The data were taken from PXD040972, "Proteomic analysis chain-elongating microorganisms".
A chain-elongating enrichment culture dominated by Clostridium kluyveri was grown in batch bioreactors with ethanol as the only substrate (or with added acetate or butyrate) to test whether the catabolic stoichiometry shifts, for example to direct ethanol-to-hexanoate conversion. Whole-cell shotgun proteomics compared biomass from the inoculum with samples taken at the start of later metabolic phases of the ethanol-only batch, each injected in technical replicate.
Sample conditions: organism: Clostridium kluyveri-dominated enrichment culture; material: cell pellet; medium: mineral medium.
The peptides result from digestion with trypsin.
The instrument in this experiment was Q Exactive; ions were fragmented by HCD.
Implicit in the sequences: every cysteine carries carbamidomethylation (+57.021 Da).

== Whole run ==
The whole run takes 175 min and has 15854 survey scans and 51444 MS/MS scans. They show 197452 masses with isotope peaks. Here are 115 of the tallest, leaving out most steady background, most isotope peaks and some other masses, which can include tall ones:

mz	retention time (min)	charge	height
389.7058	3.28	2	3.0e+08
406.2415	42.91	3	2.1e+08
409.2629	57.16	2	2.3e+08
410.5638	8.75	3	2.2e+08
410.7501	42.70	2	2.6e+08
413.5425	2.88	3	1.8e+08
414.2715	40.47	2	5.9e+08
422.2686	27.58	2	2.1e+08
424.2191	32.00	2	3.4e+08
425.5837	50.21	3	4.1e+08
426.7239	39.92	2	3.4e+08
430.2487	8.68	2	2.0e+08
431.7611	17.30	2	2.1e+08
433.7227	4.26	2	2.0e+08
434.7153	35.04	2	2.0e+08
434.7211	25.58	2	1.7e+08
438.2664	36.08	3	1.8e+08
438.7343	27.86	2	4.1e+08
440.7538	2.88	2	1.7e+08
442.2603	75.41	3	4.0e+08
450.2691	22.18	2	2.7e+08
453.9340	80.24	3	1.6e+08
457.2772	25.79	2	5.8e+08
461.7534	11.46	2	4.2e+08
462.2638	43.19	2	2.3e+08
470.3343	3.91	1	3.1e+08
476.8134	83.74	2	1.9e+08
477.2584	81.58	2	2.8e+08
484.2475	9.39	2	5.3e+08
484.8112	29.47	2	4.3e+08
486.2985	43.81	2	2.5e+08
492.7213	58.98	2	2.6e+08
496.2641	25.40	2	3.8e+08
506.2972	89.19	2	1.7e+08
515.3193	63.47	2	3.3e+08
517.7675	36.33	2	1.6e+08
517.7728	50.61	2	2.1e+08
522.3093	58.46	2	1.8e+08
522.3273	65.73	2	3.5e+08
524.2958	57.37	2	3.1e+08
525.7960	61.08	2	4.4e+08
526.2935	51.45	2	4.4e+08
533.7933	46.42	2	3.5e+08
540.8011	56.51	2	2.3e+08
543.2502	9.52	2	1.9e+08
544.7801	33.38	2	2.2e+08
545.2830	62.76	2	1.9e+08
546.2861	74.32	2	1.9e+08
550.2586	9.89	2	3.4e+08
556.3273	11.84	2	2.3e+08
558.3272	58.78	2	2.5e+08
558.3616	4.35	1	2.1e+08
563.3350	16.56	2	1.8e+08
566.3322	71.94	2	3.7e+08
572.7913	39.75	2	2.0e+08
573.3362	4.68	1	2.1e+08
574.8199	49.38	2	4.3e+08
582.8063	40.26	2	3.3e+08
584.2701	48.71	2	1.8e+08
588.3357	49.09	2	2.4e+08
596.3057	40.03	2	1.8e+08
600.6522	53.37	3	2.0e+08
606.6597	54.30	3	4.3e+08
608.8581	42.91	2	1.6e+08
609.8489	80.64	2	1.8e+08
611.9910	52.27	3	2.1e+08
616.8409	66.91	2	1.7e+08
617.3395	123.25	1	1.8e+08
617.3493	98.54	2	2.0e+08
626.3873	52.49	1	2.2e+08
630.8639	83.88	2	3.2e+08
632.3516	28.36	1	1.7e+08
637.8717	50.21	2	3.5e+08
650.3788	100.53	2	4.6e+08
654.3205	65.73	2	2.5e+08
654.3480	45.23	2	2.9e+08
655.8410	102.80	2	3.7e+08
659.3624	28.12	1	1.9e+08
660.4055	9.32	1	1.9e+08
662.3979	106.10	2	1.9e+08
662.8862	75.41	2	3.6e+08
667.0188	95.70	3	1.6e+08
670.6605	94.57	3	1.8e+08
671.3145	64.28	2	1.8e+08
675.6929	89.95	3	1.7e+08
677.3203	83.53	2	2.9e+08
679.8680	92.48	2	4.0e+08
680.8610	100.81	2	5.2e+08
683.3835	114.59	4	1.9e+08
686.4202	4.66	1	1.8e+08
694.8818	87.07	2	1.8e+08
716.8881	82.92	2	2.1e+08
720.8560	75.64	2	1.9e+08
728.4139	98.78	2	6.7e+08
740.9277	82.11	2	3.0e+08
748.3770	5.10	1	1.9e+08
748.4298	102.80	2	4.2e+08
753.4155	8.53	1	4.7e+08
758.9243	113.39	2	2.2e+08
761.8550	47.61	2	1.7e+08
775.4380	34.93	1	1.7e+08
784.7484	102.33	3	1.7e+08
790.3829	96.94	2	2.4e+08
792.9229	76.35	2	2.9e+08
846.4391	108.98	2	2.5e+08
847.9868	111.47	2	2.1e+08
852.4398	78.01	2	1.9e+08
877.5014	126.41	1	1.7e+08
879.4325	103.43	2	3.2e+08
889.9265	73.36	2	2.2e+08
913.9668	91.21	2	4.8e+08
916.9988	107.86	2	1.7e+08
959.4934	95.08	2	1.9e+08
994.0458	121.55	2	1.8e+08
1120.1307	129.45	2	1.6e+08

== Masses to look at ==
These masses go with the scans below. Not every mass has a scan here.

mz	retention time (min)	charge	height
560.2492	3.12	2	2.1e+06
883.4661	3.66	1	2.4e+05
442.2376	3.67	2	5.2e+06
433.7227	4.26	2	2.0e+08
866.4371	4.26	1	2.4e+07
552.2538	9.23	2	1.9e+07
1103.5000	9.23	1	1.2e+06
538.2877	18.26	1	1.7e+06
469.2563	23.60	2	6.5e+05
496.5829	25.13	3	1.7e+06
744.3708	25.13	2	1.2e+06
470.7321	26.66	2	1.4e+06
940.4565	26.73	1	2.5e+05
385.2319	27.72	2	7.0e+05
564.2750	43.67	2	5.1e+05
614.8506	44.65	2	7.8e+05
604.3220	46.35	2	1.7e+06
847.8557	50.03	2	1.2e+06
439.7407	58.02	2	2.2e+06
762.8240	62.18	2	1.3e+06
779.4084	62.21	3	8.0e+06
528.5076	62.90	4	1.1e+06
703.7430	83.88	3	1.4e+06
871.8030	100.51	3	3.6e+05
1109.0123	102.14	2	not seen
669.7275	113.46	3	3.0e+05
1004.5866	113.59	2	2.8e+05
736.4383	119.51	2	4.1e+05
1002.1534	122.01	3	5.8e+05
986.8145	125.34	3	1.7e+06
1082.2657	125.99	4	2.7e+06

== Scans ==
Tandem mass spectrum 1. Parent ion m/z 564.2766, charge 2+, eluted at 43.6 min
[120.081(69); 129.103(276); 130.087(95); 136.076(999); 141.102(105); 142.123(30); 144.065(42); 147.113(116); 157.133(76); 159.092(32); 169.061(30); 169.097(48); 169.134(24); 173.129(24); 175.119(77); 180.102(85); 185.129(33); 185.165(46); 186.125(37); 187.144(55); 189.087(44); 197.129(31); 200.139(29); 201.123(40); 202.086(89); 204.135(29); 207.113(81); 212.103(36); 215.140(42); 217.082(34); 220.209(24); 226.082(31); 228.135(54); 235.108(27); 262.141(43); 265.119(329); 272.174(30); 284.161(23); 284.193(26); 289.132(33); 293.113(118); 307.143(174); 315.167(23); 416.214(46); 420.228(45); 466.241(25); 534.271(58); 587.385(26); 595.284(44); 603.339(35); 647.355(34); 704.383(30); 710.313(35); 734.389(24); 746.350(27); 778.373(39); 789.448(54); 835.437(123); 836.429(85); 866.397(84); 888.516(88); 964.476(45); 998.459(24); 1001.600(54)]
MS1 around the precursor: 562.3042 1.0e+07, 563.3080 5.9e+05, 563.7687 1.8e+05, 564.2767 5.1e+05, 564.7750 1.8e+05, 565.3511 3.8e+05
Best candidate: YETSLNICK
Match confidence: very strong, 99%
Competing matches: none in contention
Identified fragments:
y1 147.113
y2 307.143
y3 420.228
y4 534.271
y5 647.355
y6 734.389
y7 835.437
y8 964.476
b2 293.113
y1-H2O 129.103
y1-NH3 130.087
y2-H2O 289.132
a2 265.119
internal SL-CO 173.129
internal TS 189.087
internal LN-CO 200.139
internal SL 201.123
internal LN 228.135
internal SLN 315.167
internal TSLN 416.214
immonium Y 136.076

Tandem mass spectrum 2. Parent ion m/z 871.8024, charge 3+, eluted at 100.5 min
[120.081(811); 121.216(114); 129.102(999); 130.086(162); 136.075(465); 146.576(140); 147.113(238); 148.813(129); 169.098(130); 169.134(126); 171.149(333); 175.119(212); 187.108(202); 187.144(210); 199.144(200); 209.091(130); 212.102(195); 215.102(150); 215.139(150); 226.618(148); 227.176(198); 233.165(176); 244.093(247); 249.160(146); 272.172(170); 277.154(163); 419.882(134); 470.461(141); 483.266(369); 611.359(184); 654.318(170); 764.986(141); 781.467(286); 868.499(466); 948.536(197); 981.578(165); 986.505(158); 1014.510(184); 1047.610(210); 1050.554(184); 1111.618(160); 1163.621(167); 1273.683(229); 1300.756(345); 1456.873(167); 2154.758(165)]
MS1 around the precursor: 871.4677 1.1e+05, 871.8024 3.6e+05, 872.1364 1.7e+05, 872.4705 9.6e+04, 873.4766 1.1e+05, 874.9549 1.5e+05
Best candidate: VVDSLKENEVEFIELSGIKPNPR picked at isotope +1
Match confidence: moderate, 75%
Competing matches: VVDSLKEN[Deamidated]EVEFIELSGIKPNPR - very weak, 15%
The 1 Da shift has two readings: isotope or deamidation.
Identified fragments, assuming the first:
y1 175.119
y2 272.172
y4 483.266
y5 611.359
y7 781.467
y8 868.499
y9 981.578
b2 199.144
b9 1014.510
a2 171.149
immonium F 120.081

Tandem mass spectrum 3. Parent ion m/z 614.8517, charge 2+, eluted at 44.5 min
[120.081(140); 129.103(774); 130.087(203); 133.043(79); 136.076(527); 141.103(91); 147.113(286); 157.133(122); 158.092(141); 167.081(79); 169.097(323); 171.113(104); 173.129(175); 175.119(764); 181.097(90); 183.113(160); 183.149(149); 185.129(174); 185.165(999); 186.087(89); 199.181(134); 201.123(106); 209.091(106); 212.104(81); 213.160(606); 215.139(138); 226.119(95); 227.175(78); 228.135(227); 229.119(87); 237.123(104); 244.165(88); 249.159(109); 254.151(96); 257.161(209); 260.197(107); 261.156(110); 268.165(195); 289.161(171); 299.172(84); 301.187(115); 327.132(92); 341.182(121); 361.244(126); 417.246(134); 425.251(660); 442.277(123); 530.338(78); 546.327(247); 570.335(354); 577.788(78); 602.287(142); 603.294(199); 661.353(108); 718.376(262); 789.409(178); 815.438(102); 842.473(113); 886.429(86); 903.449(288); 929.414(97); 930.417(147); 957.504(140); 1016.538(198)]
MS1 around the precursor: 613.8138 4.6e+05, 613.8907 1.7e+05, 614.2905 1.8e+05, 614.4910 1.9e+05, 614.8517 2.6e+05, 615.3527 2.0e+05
Best candidate: VIINAGN[Deamidated]NATLK
Match confidence: strong, 95%
Competing matches: none in contention
Identified fragments:
y1 147.113
y2 260.197
y3 361.244
y5 546.327
y6 661.353
y7 718.376
y8 789.409
y9 903.449
y10 1016.538
b2 213.160
y1-H2O 129.103
y1-NH3 130.087
y9-NH3 886.429
a2 185.165
internal INA 299.172

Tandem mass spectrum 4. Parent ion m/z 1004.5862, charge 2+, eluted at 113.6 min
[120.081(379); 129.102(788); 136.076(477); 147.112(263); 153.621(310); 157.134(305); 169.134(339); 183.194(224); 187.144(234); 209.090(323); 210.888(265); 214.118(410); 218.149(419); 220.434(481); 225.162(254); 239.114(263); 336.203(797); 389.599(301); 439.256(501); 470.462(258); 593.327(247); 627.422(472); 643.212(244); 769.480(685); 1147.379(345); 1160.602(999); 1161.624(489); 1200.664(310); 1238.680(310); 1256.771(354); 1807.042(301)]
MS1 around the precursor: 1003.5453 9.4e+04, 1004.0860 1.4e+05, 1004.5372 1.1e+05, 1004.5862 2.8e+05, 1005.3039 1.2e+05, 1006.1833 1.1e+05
Best candidate: VVHTSNIFLNIPVLELAK picked at isotope +1
Match confidence: strong, 90%
Competing matches: none in contention
Identified fragments:
y1 147.112
y2 218.149
y7 769.480
y11 1256.771
b3 336.203
b11 1238.680
y1-H2O 129.102
internal PVLE 439.256
immonium F 120.081

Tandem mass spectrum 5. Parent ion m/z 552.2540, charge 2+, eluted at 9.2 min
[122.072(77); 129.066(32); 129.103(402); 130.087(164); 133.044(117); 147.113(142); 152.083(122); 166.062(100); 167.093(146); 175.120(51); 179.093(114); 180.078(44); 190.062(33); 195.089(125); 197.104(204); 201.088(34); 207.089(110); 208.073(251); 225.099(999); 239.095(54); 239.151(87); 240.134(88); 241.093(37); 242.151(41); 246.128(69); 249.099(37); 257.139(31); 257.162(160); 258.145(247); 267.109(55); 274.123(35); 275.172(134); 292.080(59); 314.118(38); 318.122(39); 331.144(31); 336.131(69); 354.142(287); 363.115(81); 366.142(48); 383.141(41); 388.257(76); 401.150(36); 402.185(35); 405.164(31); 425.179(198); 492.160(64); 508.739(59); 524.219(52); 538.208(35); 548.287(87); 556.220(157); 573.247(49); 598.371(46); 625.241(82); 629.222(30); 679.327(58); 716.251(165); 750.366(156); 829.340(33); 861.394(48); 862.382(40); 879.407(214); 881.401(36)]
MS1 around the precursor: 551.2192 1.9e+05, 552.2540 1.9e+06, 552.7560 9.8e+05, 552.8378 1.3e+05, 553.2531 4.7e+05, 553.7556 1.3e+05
Best candidate: SHEAMCIQK
Match confidence: very strong, 99%
Competing matches: none in contention
Identified fragments:
y1 147.113
y2 275.172
y3 388.257
y4 548.287
y5 679.327
y6 750.366
y7 879.407
y8++ 508.739
b2 225.099
b3 354.142
b4 425.179
b5 556.220
b6 716.251
b7 829.340
y1-H2O 129.103
y1-NH3 130.087
y2-H2O 257.162
y2-NH3 258.145
y7-H2O 861.394
y7-NH3 862.382
b2-H2O 207.089
b3-H2O 336.131
b5-H2O 538.208
a2 197.104
internal EA 201.088
internal IQ 242.151
internal CI-CO 246.128
internal HE-H2O 249.099
internal HE 267.109
internal CI 274.123
internal MC 292.080
internal AMC 363.115
internal CIQ 402.185
internal MCI 405.164
internal EAMC 492.160
immonium C(cam) 133.044

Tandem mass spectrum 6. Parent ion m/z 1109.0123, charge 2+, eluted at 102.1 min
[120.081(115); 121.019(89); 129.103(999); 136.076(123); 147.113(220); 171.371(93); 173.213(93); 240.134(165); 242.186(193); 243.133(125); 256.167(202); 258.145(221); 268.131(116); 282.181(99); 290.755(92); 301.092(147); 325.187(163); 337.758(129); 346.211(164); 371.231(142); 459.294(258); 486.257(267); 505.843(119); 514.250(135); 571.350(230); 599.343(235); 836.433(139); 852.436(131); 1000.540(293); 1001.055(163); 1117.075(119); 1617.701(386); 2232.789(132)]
Best candidate: LKEDLPECYSEFMDIAQK picked at isotope +1
Match confidence: strong, 90%
Competing matches: none in contention
Identified fragments:
y1 147.113
y3 346.211
y4 459.294
y7 852.436
y13 1617.701
b2 242.186
b3 371.231
b4 486.257
b5 599.343
y1-H2O 129.103
y2-NH3 258.145
a5 571.350
immonium F 120.081
immonium Y 136.076

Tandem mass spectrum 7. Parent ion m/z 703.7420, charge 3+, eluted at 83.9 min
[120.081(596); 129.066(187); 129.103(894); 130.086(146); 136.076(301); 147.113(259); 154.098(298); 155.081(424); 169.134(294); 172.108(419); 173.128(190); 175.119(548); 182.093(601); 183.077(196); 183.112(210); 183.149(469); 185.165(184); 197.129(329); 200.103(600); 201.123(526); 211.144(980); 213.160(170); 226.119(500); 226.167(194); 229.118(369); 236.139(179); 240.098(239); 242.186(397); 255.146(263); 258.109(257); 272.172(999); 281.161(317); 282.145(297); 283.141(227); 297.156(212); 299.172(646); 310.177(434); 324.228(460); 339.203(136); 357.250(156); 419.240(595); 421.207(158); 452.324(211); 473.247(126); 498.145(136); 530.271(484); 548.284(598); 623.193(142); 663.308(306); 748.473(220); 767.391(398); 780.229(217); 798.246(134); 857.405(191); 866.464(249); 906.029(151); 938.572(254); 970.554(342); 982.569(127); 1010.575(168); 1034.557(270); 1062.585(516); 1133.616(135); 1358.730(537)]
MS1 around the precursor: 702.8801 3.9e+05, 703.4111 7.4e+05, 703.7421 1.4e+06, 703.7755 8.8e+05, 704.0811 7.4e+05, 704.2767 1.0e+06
Best candidate: QAVPLLKPQAPVVGTGIEYK picked at isotope +1
Match confidence: strong, 90%
Competing matches: none in contention
Identified fragments:
y1 147.113
y2 310.177
y7 767.391
y8 866.464
y10 1062.585
y11 1133.616
y13 1358.730
b2 200.103
b3 299.172
y1-H2O 129.103
y1-NH3 130.086
y3-H2O 421.207
b2-H2O 182.093
b2-NH3 183.077
b3-H2O 281.161
b3-NH3 282.145
a2 172.108
internal PQA 297.156
internal PLL 324.228
internal PLLK 452.324
immonium Y 136.076

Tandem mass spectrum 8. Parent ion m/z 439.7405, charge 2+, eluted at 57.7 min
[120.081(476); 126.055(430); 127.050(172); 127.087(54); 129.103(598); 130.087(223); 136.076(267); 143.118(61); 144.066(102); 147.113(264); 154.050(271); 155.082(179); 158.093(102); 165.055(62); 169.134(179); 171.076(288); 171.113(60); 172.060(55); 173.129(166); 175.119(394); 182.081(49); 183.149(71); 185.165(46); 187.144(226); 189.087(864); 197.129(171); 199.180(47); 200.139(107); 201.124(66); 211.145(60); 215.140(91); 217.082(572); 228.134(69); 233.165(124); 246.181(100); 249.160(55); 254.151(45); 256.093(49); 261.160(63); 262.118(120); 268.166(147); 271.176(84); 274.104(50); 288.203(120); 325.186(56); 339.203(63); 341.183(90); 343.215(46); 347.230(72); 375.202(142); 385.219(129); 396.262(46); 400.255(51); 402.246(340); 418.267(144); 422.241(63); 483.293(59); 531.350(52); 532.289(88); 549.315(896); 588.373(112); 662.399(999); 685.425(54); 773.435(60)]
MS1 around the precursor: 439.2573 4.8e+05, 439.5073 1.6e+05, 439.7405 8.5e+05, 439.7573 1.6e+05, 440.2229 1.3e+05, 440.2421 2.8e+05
Best candidate: SELFNLR
Match confidence: very strong, 98%
Competing matches: none in contention
Identified fragments:
y1 175.119
y2 288.203
y3 402.246
y4 549.315
y5 662.399
b2 217.082
y1-NH3 158.093
y2-NH3 271.176
y3-NH3 385.219
y4-NH3 532.289
y6-H2O 773.435
a2 189.087
internal NL-CO 200.139
internal NL 228.134
internal LF-CO 233.165
internal LF 261.160
internal FN 262.118
internal LFN 375.202
immonium F 120.081

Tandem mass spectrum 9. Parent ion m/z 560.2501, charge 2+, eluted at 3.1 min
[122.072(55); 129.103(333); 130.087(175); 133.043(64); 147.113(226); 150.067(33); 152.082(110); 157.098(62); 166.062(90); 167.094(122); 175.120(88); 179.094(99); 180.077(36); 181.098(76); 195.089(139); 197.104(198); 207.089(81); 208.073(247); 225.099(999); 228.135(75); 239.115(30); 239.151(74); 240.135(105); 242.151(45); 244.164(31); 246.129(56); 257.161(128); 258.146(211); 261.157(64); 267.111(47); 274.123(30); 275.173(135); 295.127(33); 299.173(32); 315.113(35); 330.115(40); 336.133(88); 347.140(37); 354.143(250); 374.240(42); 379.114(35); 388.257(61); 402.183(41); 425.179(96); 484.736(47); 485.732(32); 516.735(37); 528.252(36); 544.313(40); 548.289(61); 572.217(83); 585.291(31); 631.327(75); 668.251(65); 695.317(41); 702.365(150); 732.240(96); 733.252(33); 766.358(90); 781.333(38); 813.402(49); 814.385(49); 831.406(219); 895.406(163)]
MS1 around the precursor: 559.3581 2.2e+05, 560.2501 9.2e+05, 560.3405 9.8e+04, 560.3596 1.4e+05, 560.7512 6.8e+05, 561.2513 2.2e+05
Against scan 5, this peptide measures about 15.99 Da heavier. Shared peaks include that scan's b2, b3, b4, y1, y2, y3 and y4. Shifted by that mass, divided by the ion's charge: scan 5's b5 to 572.217, b6 to 732.240, y6 to 766.358, y7 to 895.406, y8++ to 516.735.
Best candidate: SHEAM[Oxidation]CIQK
Match confidence: very strong, 99%
Competing matches: none in contention
Identified fragments:
y1 147.113
y2 275.173
y3 388.257
y4 548.289
y6 766.358
y7 895.406
y8++ 516.735
b2 225.099
b3 354.143
b4 425.179
b5 572.217
b6 732.240
y1-H2O 129.103
y1-NH3 130.087
y2-H2O 257.161
y2-NH3 258.146
y5-CH4SO 631.327
y6-CH4SO 702.365
y7-CH4SO 831.406
y8-CH4SO++ 484.736
b2-H2O 207.089
b3-H2O 336.133
b6-CH4SO 668.251
b7-CH4SO 781.333
a2 197.104
precursor-CH4SO++ 528.252
internal HE-CO 239.115
internal IQ 242.151
internal CI-CO 246.129
internal HE 267.111
internal CI 274.123
internal AM[Oxidation]C 379.114
internal CIQ 402.183
immonium C(cam) 133.043

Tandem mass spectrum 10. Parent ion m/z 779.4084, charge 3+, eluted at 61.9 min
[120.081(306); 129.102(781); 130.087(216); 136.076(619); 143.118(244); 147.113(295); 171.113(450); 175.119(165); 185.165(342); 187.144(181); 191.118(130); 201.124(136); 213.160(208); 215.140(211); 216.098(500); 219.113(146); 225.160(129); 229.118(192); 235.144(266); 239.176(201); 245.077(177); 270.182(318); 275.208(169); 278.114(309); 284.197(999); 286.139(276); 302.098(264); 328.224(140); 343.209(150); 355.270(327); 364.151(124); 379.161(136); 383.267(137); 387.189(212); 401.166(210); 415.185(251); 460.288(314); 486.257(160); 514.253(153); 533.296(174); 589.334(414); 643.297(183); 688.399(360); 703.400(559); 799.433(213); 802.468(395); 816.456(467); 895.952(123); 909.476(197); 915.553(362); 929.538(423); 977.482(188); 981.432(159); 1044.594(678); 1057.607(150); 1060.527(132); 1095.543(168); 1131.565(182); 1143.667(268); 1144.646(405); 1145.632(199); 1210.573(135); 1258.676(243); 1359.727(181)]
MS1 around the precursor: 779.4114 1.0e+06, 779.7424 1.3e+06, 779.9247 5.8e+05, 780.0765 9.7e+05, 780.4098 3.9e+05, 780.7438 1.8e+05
Best candidate: LGIVYNTSETNSQIQVENAKK
Match confidence: very strong, 99%
Competing matches: none in contention
Identified fragments:
y1 147.113
y2 275.208
y4 460.288
y5 589.334
y6 688.399
y7 816.456
y8 929.538
y9 1057.607
y10 1144.646
y11 1258.676
y12 1359.727
y16++ 895.952
b2 171.113
b3 284.197
b4 383.267
b9 977.482
b20++ 1095.543
y1-H2O 129.102
y1-NH3 130.087
y7-NH3 799.433
b10-H2O 1060.527
a2 143.118
a4 355.270
internal GIV 270.182
internal YNT 379.161
immonium Y 136.076

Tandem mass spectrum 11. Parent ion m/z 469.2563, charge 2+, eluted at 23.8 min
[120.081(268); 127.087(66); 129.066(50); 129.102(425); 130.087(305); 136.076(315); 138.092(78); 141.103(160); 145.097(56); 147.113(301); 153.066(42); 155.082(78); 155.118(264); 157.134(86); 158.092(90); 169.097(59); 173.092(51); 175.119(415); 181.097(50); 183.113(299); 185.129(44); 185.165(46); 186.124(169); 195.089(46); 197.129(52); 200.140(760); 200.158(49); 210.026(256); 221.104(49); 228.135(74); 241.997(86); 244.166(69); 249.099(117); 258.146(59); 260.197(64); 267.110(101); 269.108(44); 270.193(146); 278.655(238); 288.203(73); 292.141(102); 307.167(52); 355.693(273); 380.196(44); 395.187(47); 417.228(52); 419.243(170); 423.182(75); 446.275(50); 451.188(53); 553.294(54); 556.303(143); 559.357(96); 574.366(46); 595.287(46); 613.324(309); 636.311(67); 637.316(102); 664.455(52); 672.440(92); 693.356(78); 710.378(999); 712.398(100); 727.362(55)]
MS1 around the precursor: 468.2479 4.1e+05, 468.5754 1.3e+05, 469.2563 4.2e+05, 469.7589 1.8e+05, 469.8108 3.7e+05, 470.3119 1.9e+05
Best candidate: NLPGHMLR
Match confidence: very strong, 99%
Competing matches: none in contention
Identified fragments:
y1 175.119
y2 288.203
y3 419.243
y4 556.303
y4++ 278.655
y5 613.324
y5++ 307.167
y6 710.378
y6++ 355.693
b2 228.135
y1-NH3 158.092
y2-H2O 270.193
y6-NH3 693.356
a2 200.140
internal PG-CO 127.087
internal PG 155.082
internal GH 195.089
internal HM 269.108
internal PGH 292.141
internal PGHM 423.182

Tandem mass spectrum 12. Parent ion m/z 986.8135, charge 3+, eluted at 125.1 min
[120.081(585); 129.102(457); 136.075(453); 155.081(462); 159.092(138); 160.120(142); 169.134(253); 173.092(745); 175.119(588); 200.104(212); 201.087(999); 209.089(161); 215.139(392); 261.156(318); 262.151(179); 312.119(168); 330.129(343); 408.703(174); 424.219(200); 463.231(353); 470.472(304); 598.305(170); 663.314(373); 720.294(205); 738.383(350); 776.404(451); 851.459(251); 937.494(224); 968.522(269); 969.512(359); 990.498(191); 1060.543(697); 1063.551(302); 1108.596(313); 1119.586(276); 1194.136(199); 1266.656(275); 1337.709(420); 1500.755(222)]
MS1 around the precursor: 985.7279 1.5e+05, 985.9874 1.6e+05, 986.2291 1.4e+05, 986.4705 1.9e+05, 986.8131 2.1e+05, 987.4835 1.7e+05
Best candidate: AEEADGFIFGSPVHYASASGLITSFLDR picked at isotope +1
Match confidence: strong, 90%
Competing matches: none in contention
Identified fragments:
y1 175.119
y6 738.383
y7 851.459
y10 1108.596
y12 1266.656
y13 1337.709
y14 1500.755
y21++ 1119.586
b2 201.087
b3 330.129
b7 720.294
b3-H2O 312.119
a2 173.092
internal IT 215.139
immonium F 120.081
immonium Y 136.075

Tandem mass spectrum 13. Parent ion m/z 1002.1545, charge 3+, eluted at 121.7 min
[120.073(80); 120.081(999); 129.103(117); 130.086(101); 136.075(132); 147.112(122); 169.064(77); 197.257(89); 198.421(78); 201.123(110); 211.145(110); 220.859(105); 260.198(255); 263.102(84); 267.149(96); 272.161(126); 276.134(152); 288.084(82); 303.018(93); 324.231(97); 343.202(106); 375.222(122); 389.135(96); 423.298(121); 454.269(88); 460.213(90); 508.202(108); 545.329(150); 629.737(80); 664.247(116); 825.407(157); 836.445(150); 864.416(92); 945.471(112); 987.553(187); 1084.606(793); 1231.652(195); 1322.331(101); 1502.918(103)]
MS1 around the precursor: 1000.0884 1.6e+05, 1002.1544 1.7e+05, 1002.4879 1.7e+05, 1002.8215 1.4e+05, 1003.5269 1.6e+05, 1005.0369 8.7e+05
Best candidate: TGLASGEFTVTN[Deamidated]GDFQFFPSVQQGLDIK
Match confidence: strong, 85%
Competing matches: something else - very weak, 15%
Identified fragments:
y1 147.112
y2 260.198
y3 375.222
y5 545.329
y9 987.553
y10 1084.606
y11 1231.652
b3 272.161
b4 343.202
b9 864.416
y1-H2O 129.103
y1-NH3 130.086
b10-H2O 945.471
internal TV 201.123
internal DF 263.102
internal FQ 276.134
internal N[Deamidated]GD 288.084
internal TN[Deamidated]GD 389.135
immonium F 120.081

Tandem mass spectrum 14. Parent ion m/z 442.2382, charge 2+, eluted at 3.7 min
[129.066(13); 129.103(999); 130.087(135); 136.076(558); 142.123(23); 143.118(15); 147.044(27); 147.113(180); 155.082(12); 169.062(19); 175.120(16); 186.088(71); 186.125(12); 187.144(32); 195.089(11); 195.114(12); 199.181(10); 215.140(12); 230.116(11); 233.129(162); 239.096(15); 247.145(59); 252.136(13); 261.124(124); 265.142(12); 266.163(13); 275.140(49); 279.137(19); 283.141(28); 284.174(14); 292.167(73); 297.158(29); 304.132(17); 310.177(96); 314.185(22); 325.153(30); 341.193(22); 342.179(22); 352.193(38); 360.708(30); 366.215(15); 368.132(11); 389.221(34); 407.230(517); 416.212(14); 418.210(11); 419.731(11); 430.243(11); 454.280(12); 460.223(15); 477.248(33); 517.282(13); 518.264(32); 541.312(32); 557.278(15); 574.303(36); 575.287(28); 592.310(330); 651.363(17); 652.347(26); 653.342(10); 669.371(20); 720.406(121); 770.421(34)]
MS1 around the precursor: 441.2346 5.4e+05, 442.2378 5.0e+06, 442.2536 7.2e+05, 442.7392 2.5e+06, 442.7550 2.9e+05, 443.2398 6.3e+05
Best candidate: YKGQPYK
Match confidence: very strong, 99%
Competing matches: none in contention
Identified fragments:
y1 147.113
y2 310.177
y3 407.230
y5 592.310
y6 720.406
y6++ 360.708
b2 292.167
b4 477.248
b5 574.303
y1-H2O 129.103
y1-NH3 130.087
y3-H2O 389.221
y4-H2O 517.282
y4-NH3 518.264
y5-NH3 575.287
y6-NH3++ 352.193
b2-NH3 275.140
b4-NH3 460.223
b5-NH3 557.278
b5-NH3++ 279.137
internal GQ 186.088
internal KG 186.125
internal PY-CO 233.129
internal PY 261.124
internal GQP 283.141
internal KGQ 314.185
immonium Y 136.076

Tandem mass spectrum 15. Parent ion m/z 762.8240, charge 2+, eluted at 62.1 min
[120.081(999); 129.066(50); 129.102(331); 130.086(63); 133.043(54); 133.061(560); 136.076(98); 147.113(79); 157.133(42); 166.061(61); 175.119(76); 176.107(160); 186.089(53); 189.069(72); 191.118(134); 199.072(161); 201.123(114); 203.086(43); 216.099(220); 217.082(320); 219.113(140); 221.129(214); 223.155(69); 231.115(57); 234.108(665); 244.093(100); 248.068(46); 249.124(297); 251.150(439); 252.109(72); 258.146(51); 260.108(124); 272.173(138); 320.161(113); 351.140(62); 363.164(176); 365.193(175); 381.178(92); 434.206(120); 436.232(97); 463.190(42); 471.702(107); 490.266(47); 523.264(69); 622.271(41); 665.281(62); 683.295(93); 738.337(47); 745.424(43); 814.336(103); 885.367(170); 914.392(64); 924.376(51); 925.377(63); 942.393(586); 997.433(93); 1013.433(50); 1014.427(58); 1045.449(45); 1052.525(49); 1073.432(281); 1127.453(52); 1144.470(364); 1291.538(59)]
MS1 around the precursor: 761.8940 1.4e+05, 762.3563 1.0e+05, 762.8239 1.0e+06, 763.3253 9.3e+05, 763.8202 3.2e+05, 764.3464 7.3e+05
Best candidate: LHNASCMAGMAFTN
Match confidence: very strong, 99%
Competing matches: none in contention
Identified fragments:
y1 133.061
y2 234.108
y3 381.178
b2 251.150
b3 365.193
b4 436.232
b5 523.264
b6 683.295
b7 814.336
b8 885.367
b9 942.393
b9++ 471.702
b10 1073.432
b11 1144.470
b12 1291.538
y2-H2O 216.099
y2-NH3 217.082
y3-H2O 363.164
y4-H2O 434.206
y6-H2O 622.271
b6-H2O 665.281
b9-H2O 924.376
b9-NH3++ 463.190
b11-NH3 1127.453
a2 223.155
a9 914.392
internal AG 129.066
internal NA 186.089
internal GM 189.069
internal AF-CO 191.118
internal MA 203.086
internal AF 219.113
internal FT-CO 221.129
internal FT-H2O 231.115
internal SC 248.068
internal FT 249.124
internal HN 252.109
internal MAG 260.108
internal AFT 320.161
immonium F 120.081
immonium C(cam) 133.043

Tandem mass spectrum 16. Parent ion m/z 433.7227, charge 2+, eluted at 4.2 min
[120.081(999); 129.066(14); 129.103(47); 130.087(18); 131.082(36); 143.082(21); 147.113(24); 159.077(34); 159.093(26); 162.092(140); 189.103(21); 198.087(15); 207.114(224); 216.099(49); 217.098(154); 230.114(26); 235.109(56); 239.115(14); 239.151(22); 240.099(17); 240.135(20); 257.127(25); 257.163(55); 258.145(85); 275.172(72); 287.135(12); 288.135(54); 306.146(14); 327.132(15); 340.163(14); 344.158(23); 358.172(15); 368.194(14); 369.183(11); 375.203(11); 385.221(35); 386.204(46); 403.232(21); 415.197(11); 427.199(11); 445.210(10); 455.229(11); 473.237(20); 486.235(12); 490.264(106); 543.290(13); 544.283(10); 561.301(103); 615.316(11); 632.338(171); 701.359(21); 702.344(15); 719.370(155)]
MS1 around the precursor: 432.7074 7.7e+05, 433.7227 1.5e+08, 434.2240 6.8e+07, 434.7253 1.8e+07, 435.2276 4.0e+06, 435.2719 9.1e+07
Best candidate: FSAASQQK
Match confidence: very strong, 99%
Competing matches: none in contention
Identified fragments:
y1 147.113
y2 275.172
y3 403.232
y4 490.264
y5 561.301
y6 632.338
y7 719.370
b2 235.109
b3 306.146
y1-H2O 129.103
y1-NH3 130.087
y2-H2O 257.163
y2-NH3 258.145
y3-H2O 385.221
y3-NH3 386.204
y4-NH3 473.237
y5-H2O 543.290
y6-NH3 615.316
y7-H2O 701.359
y7-NH3 702.344
b2-H2O 217.098
b3-H2O 288.135
a2 207.114
internal SA-CO 131.082
internal AA 143.082
internal SA 159.077
internal SQ-H2O 198.087
internal SQ 216.099
internal SAA 230.114
internal QQ 257.127
internal ASQ 287.135
internal SQQ 344.158
internal AASQ 358.172
internal ASQQ 415.197
immonium F 120.081

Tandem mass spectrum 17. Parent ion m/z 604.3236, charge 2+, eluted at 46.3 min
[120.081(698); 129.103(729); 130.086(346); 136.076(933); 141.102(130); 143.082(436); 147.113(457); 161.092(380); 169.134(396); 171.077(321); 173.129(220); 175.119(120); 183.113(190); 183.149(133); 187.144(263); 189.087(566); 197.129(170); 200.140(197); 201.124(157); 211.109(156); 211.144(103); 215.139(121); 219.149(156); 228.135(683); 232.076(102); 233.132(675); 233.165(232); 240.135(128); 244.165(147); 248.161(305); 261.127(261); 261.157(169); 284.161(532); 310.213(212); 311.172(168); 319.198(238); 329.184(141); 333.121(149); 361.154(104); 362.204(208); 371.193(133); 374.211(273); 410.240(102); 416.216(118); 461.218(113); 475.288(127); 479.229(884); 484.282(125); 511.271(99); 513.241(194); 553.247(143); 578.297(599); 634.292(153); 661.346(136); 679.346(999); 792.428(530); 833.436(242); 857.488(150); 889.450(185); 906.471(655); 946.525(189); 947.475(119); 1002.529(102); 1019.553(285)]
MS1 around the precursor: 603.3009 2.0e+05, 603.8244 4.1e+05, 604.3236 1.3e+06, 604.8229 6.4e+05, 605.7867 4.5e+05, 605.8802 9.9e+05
Best candidate: STLNLTVCATK
Match confidence: very strong, 99%
Competing matches: none in contention
Identified fragments:
y1 147.113
y2 248.161
y3 319.198
y4 479.229
y5 578.297
y6 679.346
y7 792.428
y8 906.471
y9 1019.553
b2 189.087
b4 416.216
b8 889.450
y1-H2O 129.103
y1-NH3 130.086
y4-H2O 461.218
y9-NH3 1002.529
b2-H2O 171.077
b3-H2O 284.161
a2 161.092
internal TV-CO 173.129
internal TV-H2O 183.113
internal TL-CO 187.144
internal TL-H2O 197.129
internal LN-CO 200.140
internal TV 201.124
internal TL 215.139
internal LN 228.135
internal CA 232.076
internal TLN-H2O 311.172
internal TLN 329.184
internal CAT 333.121
internal TVC 361.154

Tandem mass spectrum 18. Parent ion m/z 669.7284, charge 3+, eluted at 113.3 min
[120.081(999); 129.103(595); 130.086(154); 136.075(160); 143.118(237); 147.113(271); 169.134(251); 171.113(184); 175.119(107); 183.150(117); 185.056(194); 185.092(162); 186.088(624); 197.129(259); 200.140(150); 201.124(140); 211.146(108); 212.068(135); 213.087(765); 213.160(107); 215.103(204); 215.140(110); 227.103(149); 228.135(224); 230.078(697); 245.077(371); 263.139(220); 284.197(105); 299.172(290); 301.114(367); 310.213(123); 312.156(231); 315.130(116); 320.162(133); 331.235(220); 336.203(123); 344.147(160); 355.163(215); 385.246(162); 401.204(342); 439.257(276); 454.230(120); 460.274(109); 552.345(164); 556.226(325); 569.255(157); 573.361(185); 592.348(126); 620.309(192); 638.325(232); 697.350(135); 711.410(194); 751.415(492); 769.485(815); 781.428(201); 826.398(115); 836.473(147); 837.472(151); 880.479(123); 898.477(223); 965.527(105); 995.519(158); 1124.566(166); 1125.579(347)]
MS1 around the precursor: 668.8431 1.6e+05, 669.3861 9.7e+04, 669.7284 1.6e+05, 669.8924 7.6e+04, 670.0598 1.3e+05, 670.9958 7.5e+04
Best candidate: VVHTSNIFLNIPVLELAK
Match confidence: very strong, 99%
Competing matches: none in contention
Identified fragments:
y1 147.113
y3 331.235
y4 460.274
y5 573.361
y7 769.485
y7++ 385.246
b3 336.203
b6 638.325
b7 751.415
b8 898.477
y1-H2O 129.103
y1-NH3 130.086
y2-H2O 200.140
y2-NH3 201.124
b6-H2O 620.309
b8-H2O 880.479
internal IPV 310.213
internal PVLE 439.257
immonium F 120.081

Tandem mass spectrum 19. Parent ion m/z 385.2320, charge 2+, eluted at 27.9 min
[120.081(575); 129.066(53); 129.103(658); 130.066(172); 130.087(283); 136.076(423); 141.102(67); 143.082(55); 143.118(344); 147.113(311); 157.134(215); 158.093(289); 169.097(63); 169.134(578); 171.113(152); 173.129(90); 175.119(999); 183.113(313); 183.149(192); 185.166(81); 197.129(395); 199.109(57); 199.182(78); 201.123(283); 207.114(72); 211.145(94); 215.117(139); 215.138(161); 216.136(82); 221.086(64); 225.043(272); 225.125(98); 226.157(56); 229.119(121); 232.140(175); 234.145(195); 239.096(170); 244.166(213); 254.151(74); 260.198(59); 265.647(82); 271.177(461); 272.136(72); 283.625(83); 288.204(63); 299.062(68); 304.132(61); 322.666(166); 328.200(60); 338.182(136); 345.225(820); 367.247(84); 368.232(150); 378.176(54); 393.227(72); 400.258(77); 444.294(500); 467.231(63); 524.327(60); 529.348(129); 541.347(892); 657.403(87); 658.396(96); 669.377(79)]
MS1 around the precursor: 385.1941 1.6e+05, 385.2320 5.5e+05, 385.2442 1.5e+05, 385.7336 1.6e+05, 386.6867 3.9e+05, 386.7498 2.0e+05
Best candidate: LDPVIGR
Match confidence: moderate, 65%
Competing matches: IDPVIGR - very weak, 15%; something else - very weak, 20%
These differ only by I and L, which have the same mass.
Identified fragments, assuming the first:
y1 175.119
y2 232.140
y3 345.225
y4 444.294
y5 541.347
y5++ 271.177
b2 229.119
y1-NH3 158.093
y2-NH3 215.117
y3-NH3 328.200
a2 201.123

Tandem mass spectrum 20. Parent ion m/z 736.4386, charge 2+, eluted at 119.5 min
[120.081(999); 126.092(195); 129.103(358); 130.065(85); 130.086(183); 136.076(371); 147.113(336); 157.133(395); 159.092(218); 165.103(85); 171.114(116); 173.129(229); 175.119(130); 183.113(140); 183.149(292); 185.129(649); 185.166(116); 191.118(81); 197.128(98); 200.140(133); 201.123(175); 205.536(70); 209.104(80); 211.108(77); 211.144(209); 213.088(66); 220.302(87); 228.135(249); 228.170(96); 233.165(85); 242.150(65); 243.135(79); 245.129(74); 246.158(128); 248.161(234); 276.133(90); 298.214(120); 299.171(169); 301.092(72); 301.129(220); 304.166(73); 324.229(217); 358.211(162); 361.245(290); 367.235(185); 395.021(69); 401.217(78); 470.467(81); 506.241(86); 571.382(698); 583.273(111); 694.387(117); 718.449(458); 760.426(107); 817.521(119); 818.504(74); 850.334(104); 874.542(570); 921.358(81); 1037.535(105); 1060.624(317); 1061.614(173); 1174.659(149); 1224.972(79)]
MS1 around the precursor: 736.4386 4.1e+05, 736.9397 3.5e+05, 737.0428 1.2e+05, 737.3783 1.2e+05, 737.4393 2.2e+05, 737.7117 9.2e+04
Best candidate: LALNWGVFPILTK
Match confidence: very strong, 99%
Competing matches: none in contention
Identified fragments:
y1 147.113
y2 248.161
y3 361.245
y5 571.382
y6 718.449
y7 817.521
y8 874.542
y9 1060.624
y10 1174.659
b2 185.129
b3 298.214
y1-H2O 129.103
y1-NH3 130.086
a2 157.133
internal PI-CO 183.149
internal LN-CO 200.140
internal PI 211.144
internal LN 228.135
internal FP 245.129
internal ALN 299.171
internal NW 301.129
internal GVF 304.166
internal PIL 324.229
internal FPI 358.211
internal GVFP 401.217
immonium F 120.081
immonium W 159.092

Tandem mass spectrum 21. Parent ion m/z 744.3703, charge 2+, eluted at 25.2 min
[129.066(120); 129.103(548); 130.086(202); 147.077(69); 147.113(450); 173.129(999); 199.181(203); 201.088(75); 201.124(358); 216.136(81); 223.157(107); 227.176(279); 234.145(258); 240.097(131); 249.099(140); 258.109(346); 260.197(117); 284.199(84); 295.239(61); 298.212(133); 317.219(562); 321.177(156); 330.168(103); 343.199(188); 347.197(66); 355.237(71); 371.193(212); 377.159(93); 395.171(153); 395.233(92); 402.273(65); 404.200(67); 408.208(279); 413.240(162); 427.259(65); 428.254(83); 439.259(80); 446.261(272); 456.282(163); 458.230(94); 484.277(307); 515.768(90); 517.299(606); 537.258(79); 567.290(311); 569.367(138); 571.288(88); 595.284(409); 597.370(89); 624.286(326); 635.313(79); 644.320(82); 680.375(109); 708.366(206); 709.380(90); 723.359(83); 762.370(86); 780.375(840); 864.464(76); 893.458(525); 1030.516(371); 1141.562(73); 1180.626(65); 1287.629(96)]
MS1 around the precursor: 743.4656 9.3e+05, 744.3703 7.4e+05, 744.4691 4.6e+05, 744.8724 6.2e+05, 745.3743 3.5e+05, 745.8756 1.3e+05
Best candidate: SIEQHIGVSESSSK
Match confidence: very strong, 99%
Competing matches: none in contention
Identified fragments:
y1 147.113
y2 234.145
y3 321.177
y4 408.208
y5 537.258
y6 624.286
y7 723.359
y8 780.375
y9 893.458
y10 1030.516
y10++ 515.768
y12 1287.629
y12++ 644.320
b2 201.124
b3 330.168
b4 458.230
b5 595.284
b6 708.366
b8 864.464
y1-H2O 129.103
y1-NH3 130.086
y2-H2O 216.136
y8-H2O 762.370
y11-NH3 1141.562
y11-NH3++ 571.288
y12-H2O++ 635.313
a2 173.129
a5 567.290
a6 680.375
internal EQ-H2O 240.097
internal EQ 258.109
internal IEQ 371.193
internal EQH-H2O 377.159
internal EQH 395.171

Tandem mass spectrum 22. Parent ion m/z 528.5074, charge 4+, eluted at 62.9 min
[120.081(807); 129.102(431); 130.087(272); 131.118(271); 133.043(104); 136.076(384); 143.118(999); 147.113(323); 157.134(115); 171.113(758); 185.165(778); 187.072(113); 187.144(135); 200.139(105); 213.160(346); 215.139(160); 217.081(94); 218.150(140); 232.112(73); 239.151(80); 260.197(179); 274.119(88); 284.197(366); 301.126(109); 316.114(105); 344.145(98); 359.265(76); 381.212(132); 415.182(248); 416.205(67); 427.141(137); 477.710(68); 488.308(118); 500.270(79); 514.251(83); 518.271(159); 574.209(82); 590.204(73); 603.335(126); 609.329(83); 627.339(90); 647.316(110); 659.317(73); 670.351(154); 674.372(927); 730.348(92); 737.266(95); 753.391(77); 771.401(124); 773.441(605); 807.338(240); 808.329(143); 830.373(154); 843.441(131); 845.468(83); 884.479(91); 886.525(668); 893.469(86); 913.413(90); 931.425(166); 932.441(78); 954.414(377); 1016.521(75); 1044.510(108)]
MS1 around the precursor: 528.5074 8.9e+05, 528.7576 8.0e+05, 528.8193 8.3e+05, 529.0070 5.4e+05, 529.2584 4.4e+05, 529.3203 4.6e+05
Best candidate: LCVRPTSETLFCEHYAK
Match confidence: very strong, 99%
Competing matches: none in contention
Identified fragments:
y1 147.113
y2 218.150
y3 381.212
y4 518.271
y5 647.316
y6 807.338
y7 954.414
y7++ 477.710
b2 274.119
b9 1044.510
y1-H2O 129.102
y1-NH3 130.087
y2-H2O 200.139
b9-NH3++ 514.251
a9 1016.521
internal PTSE 415.182
internal CVR 416.205
internal CEH 427.141
internal FCEH 574.209
internal CEHY 590.204
immonium F 120.081
immonium C(cam) 133.043
immonium Y 136.076
Likely interfering peptide: AVLVADEVLK/2 at m/z 528.82, with b2 171.113, y2 260.197, b3 284.197, y3 359.265, y4 488.308, y5 603.335, y6 674.372, y7 773.441, y8 886.525

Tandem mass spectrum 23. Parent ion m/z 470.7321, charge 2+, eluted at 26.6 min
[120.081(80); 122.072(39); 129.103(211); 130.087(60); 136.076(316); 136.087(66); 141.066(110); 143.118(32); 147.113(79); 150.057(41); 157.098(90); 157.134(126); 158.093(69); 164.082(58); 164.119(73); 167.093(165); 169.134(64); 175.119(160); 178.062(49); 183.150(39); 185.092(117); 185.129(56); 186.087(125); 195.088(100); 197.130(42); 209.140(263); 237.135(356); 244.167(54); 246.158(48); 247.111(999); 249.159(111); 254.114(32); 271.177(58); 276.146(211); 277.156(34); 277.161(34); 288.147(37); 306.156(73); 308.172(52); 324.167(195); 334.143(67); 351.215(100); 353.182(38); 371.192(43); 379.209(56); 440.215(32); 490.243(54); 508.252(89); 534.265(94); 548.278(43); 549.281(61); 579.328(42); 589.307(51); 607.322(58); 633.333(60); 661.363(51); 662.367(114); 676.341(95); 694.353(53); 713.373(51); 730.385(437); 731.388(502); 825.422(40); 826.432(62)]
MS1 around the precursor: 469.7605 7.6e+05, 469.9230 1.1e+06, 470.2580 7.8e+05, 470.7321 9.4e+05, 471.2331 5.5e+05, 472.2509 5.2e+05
Best candidate: HVSPSVSPM
Match confidence: very strong, 99%
Competing matches: none in contention
Identified fragments:
y1 150.057
y2 247.111
y3 334.143
b2 237.135
b3 324.167
b5 508.252
b6 607.322
b7 694.353
b3-H2O 306.156
b5-H2O 490.243
b6-H2O 589.307
b7-H2O 676.341
a2 209.140
a6 579.328
internal VSPS 371.192

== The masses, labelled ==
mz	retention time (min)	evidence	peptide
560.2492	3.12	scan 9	SHEAM[Oxidation]CIQK
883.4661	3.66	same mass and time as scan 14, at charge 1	YKGQPYK
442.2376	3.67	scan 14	YKGQPYK
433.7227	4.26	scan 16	FSAASQQK
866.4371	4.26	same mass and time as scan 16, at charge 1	FSAASQQK
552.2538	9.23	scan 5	SHEAMCIQK
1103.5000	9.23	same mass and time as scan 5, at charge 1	SHEAMCIQK
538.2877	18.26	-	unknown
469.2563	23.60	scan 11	NLPGHMLR
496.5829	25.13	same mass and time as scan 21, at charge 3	SIEQHIGVSESSSK
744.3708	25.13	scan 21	SIEQHIGVSESSSK
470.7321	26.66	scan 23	HVSPSVSPM
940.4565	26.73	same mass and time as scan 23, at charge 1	HVSPSVSPM
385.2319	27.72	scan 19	LDPVIGR (uncertain)
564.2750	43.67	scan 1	YETSLNICK
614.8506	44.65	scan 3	VIINAGN[Deamidated]NATLK
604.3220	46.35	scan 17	STLNLTVCATK
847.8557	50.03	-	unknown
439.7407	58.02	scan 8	SELFNLR
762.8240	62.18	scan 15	LHNASCMAGMAFTN
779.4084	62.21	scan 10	LGIVYNTSETNSQIQVENAKK
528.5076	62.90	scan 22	LCVRPTSETLFCEHYAK
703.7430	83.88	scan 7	QAVPLLKPQAPVVGTGIEYK picked at isotope +1
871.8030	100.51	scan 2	VVDSLKENEVEFIELSGIKPNPR picked at isotope +1 (uncertain)
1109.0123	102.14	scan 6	LKEDLPECYSEFMDIAQK picked at isotope +1
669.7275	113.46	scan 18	VVHTSNIFLNIPVLELAK
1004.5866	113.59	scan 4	VVHTSNIFLNIPVLELAK picked at isotope +1
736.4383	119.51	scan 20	LALNWGVFPILTK
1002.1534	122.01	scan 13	TGLASGEFTVTN[Deamidated]GDFQFFPSVQQGLDIK
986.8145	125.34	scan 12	AEEADGFIFGSPVHYASASGLITSFLDR picked at isotope +1
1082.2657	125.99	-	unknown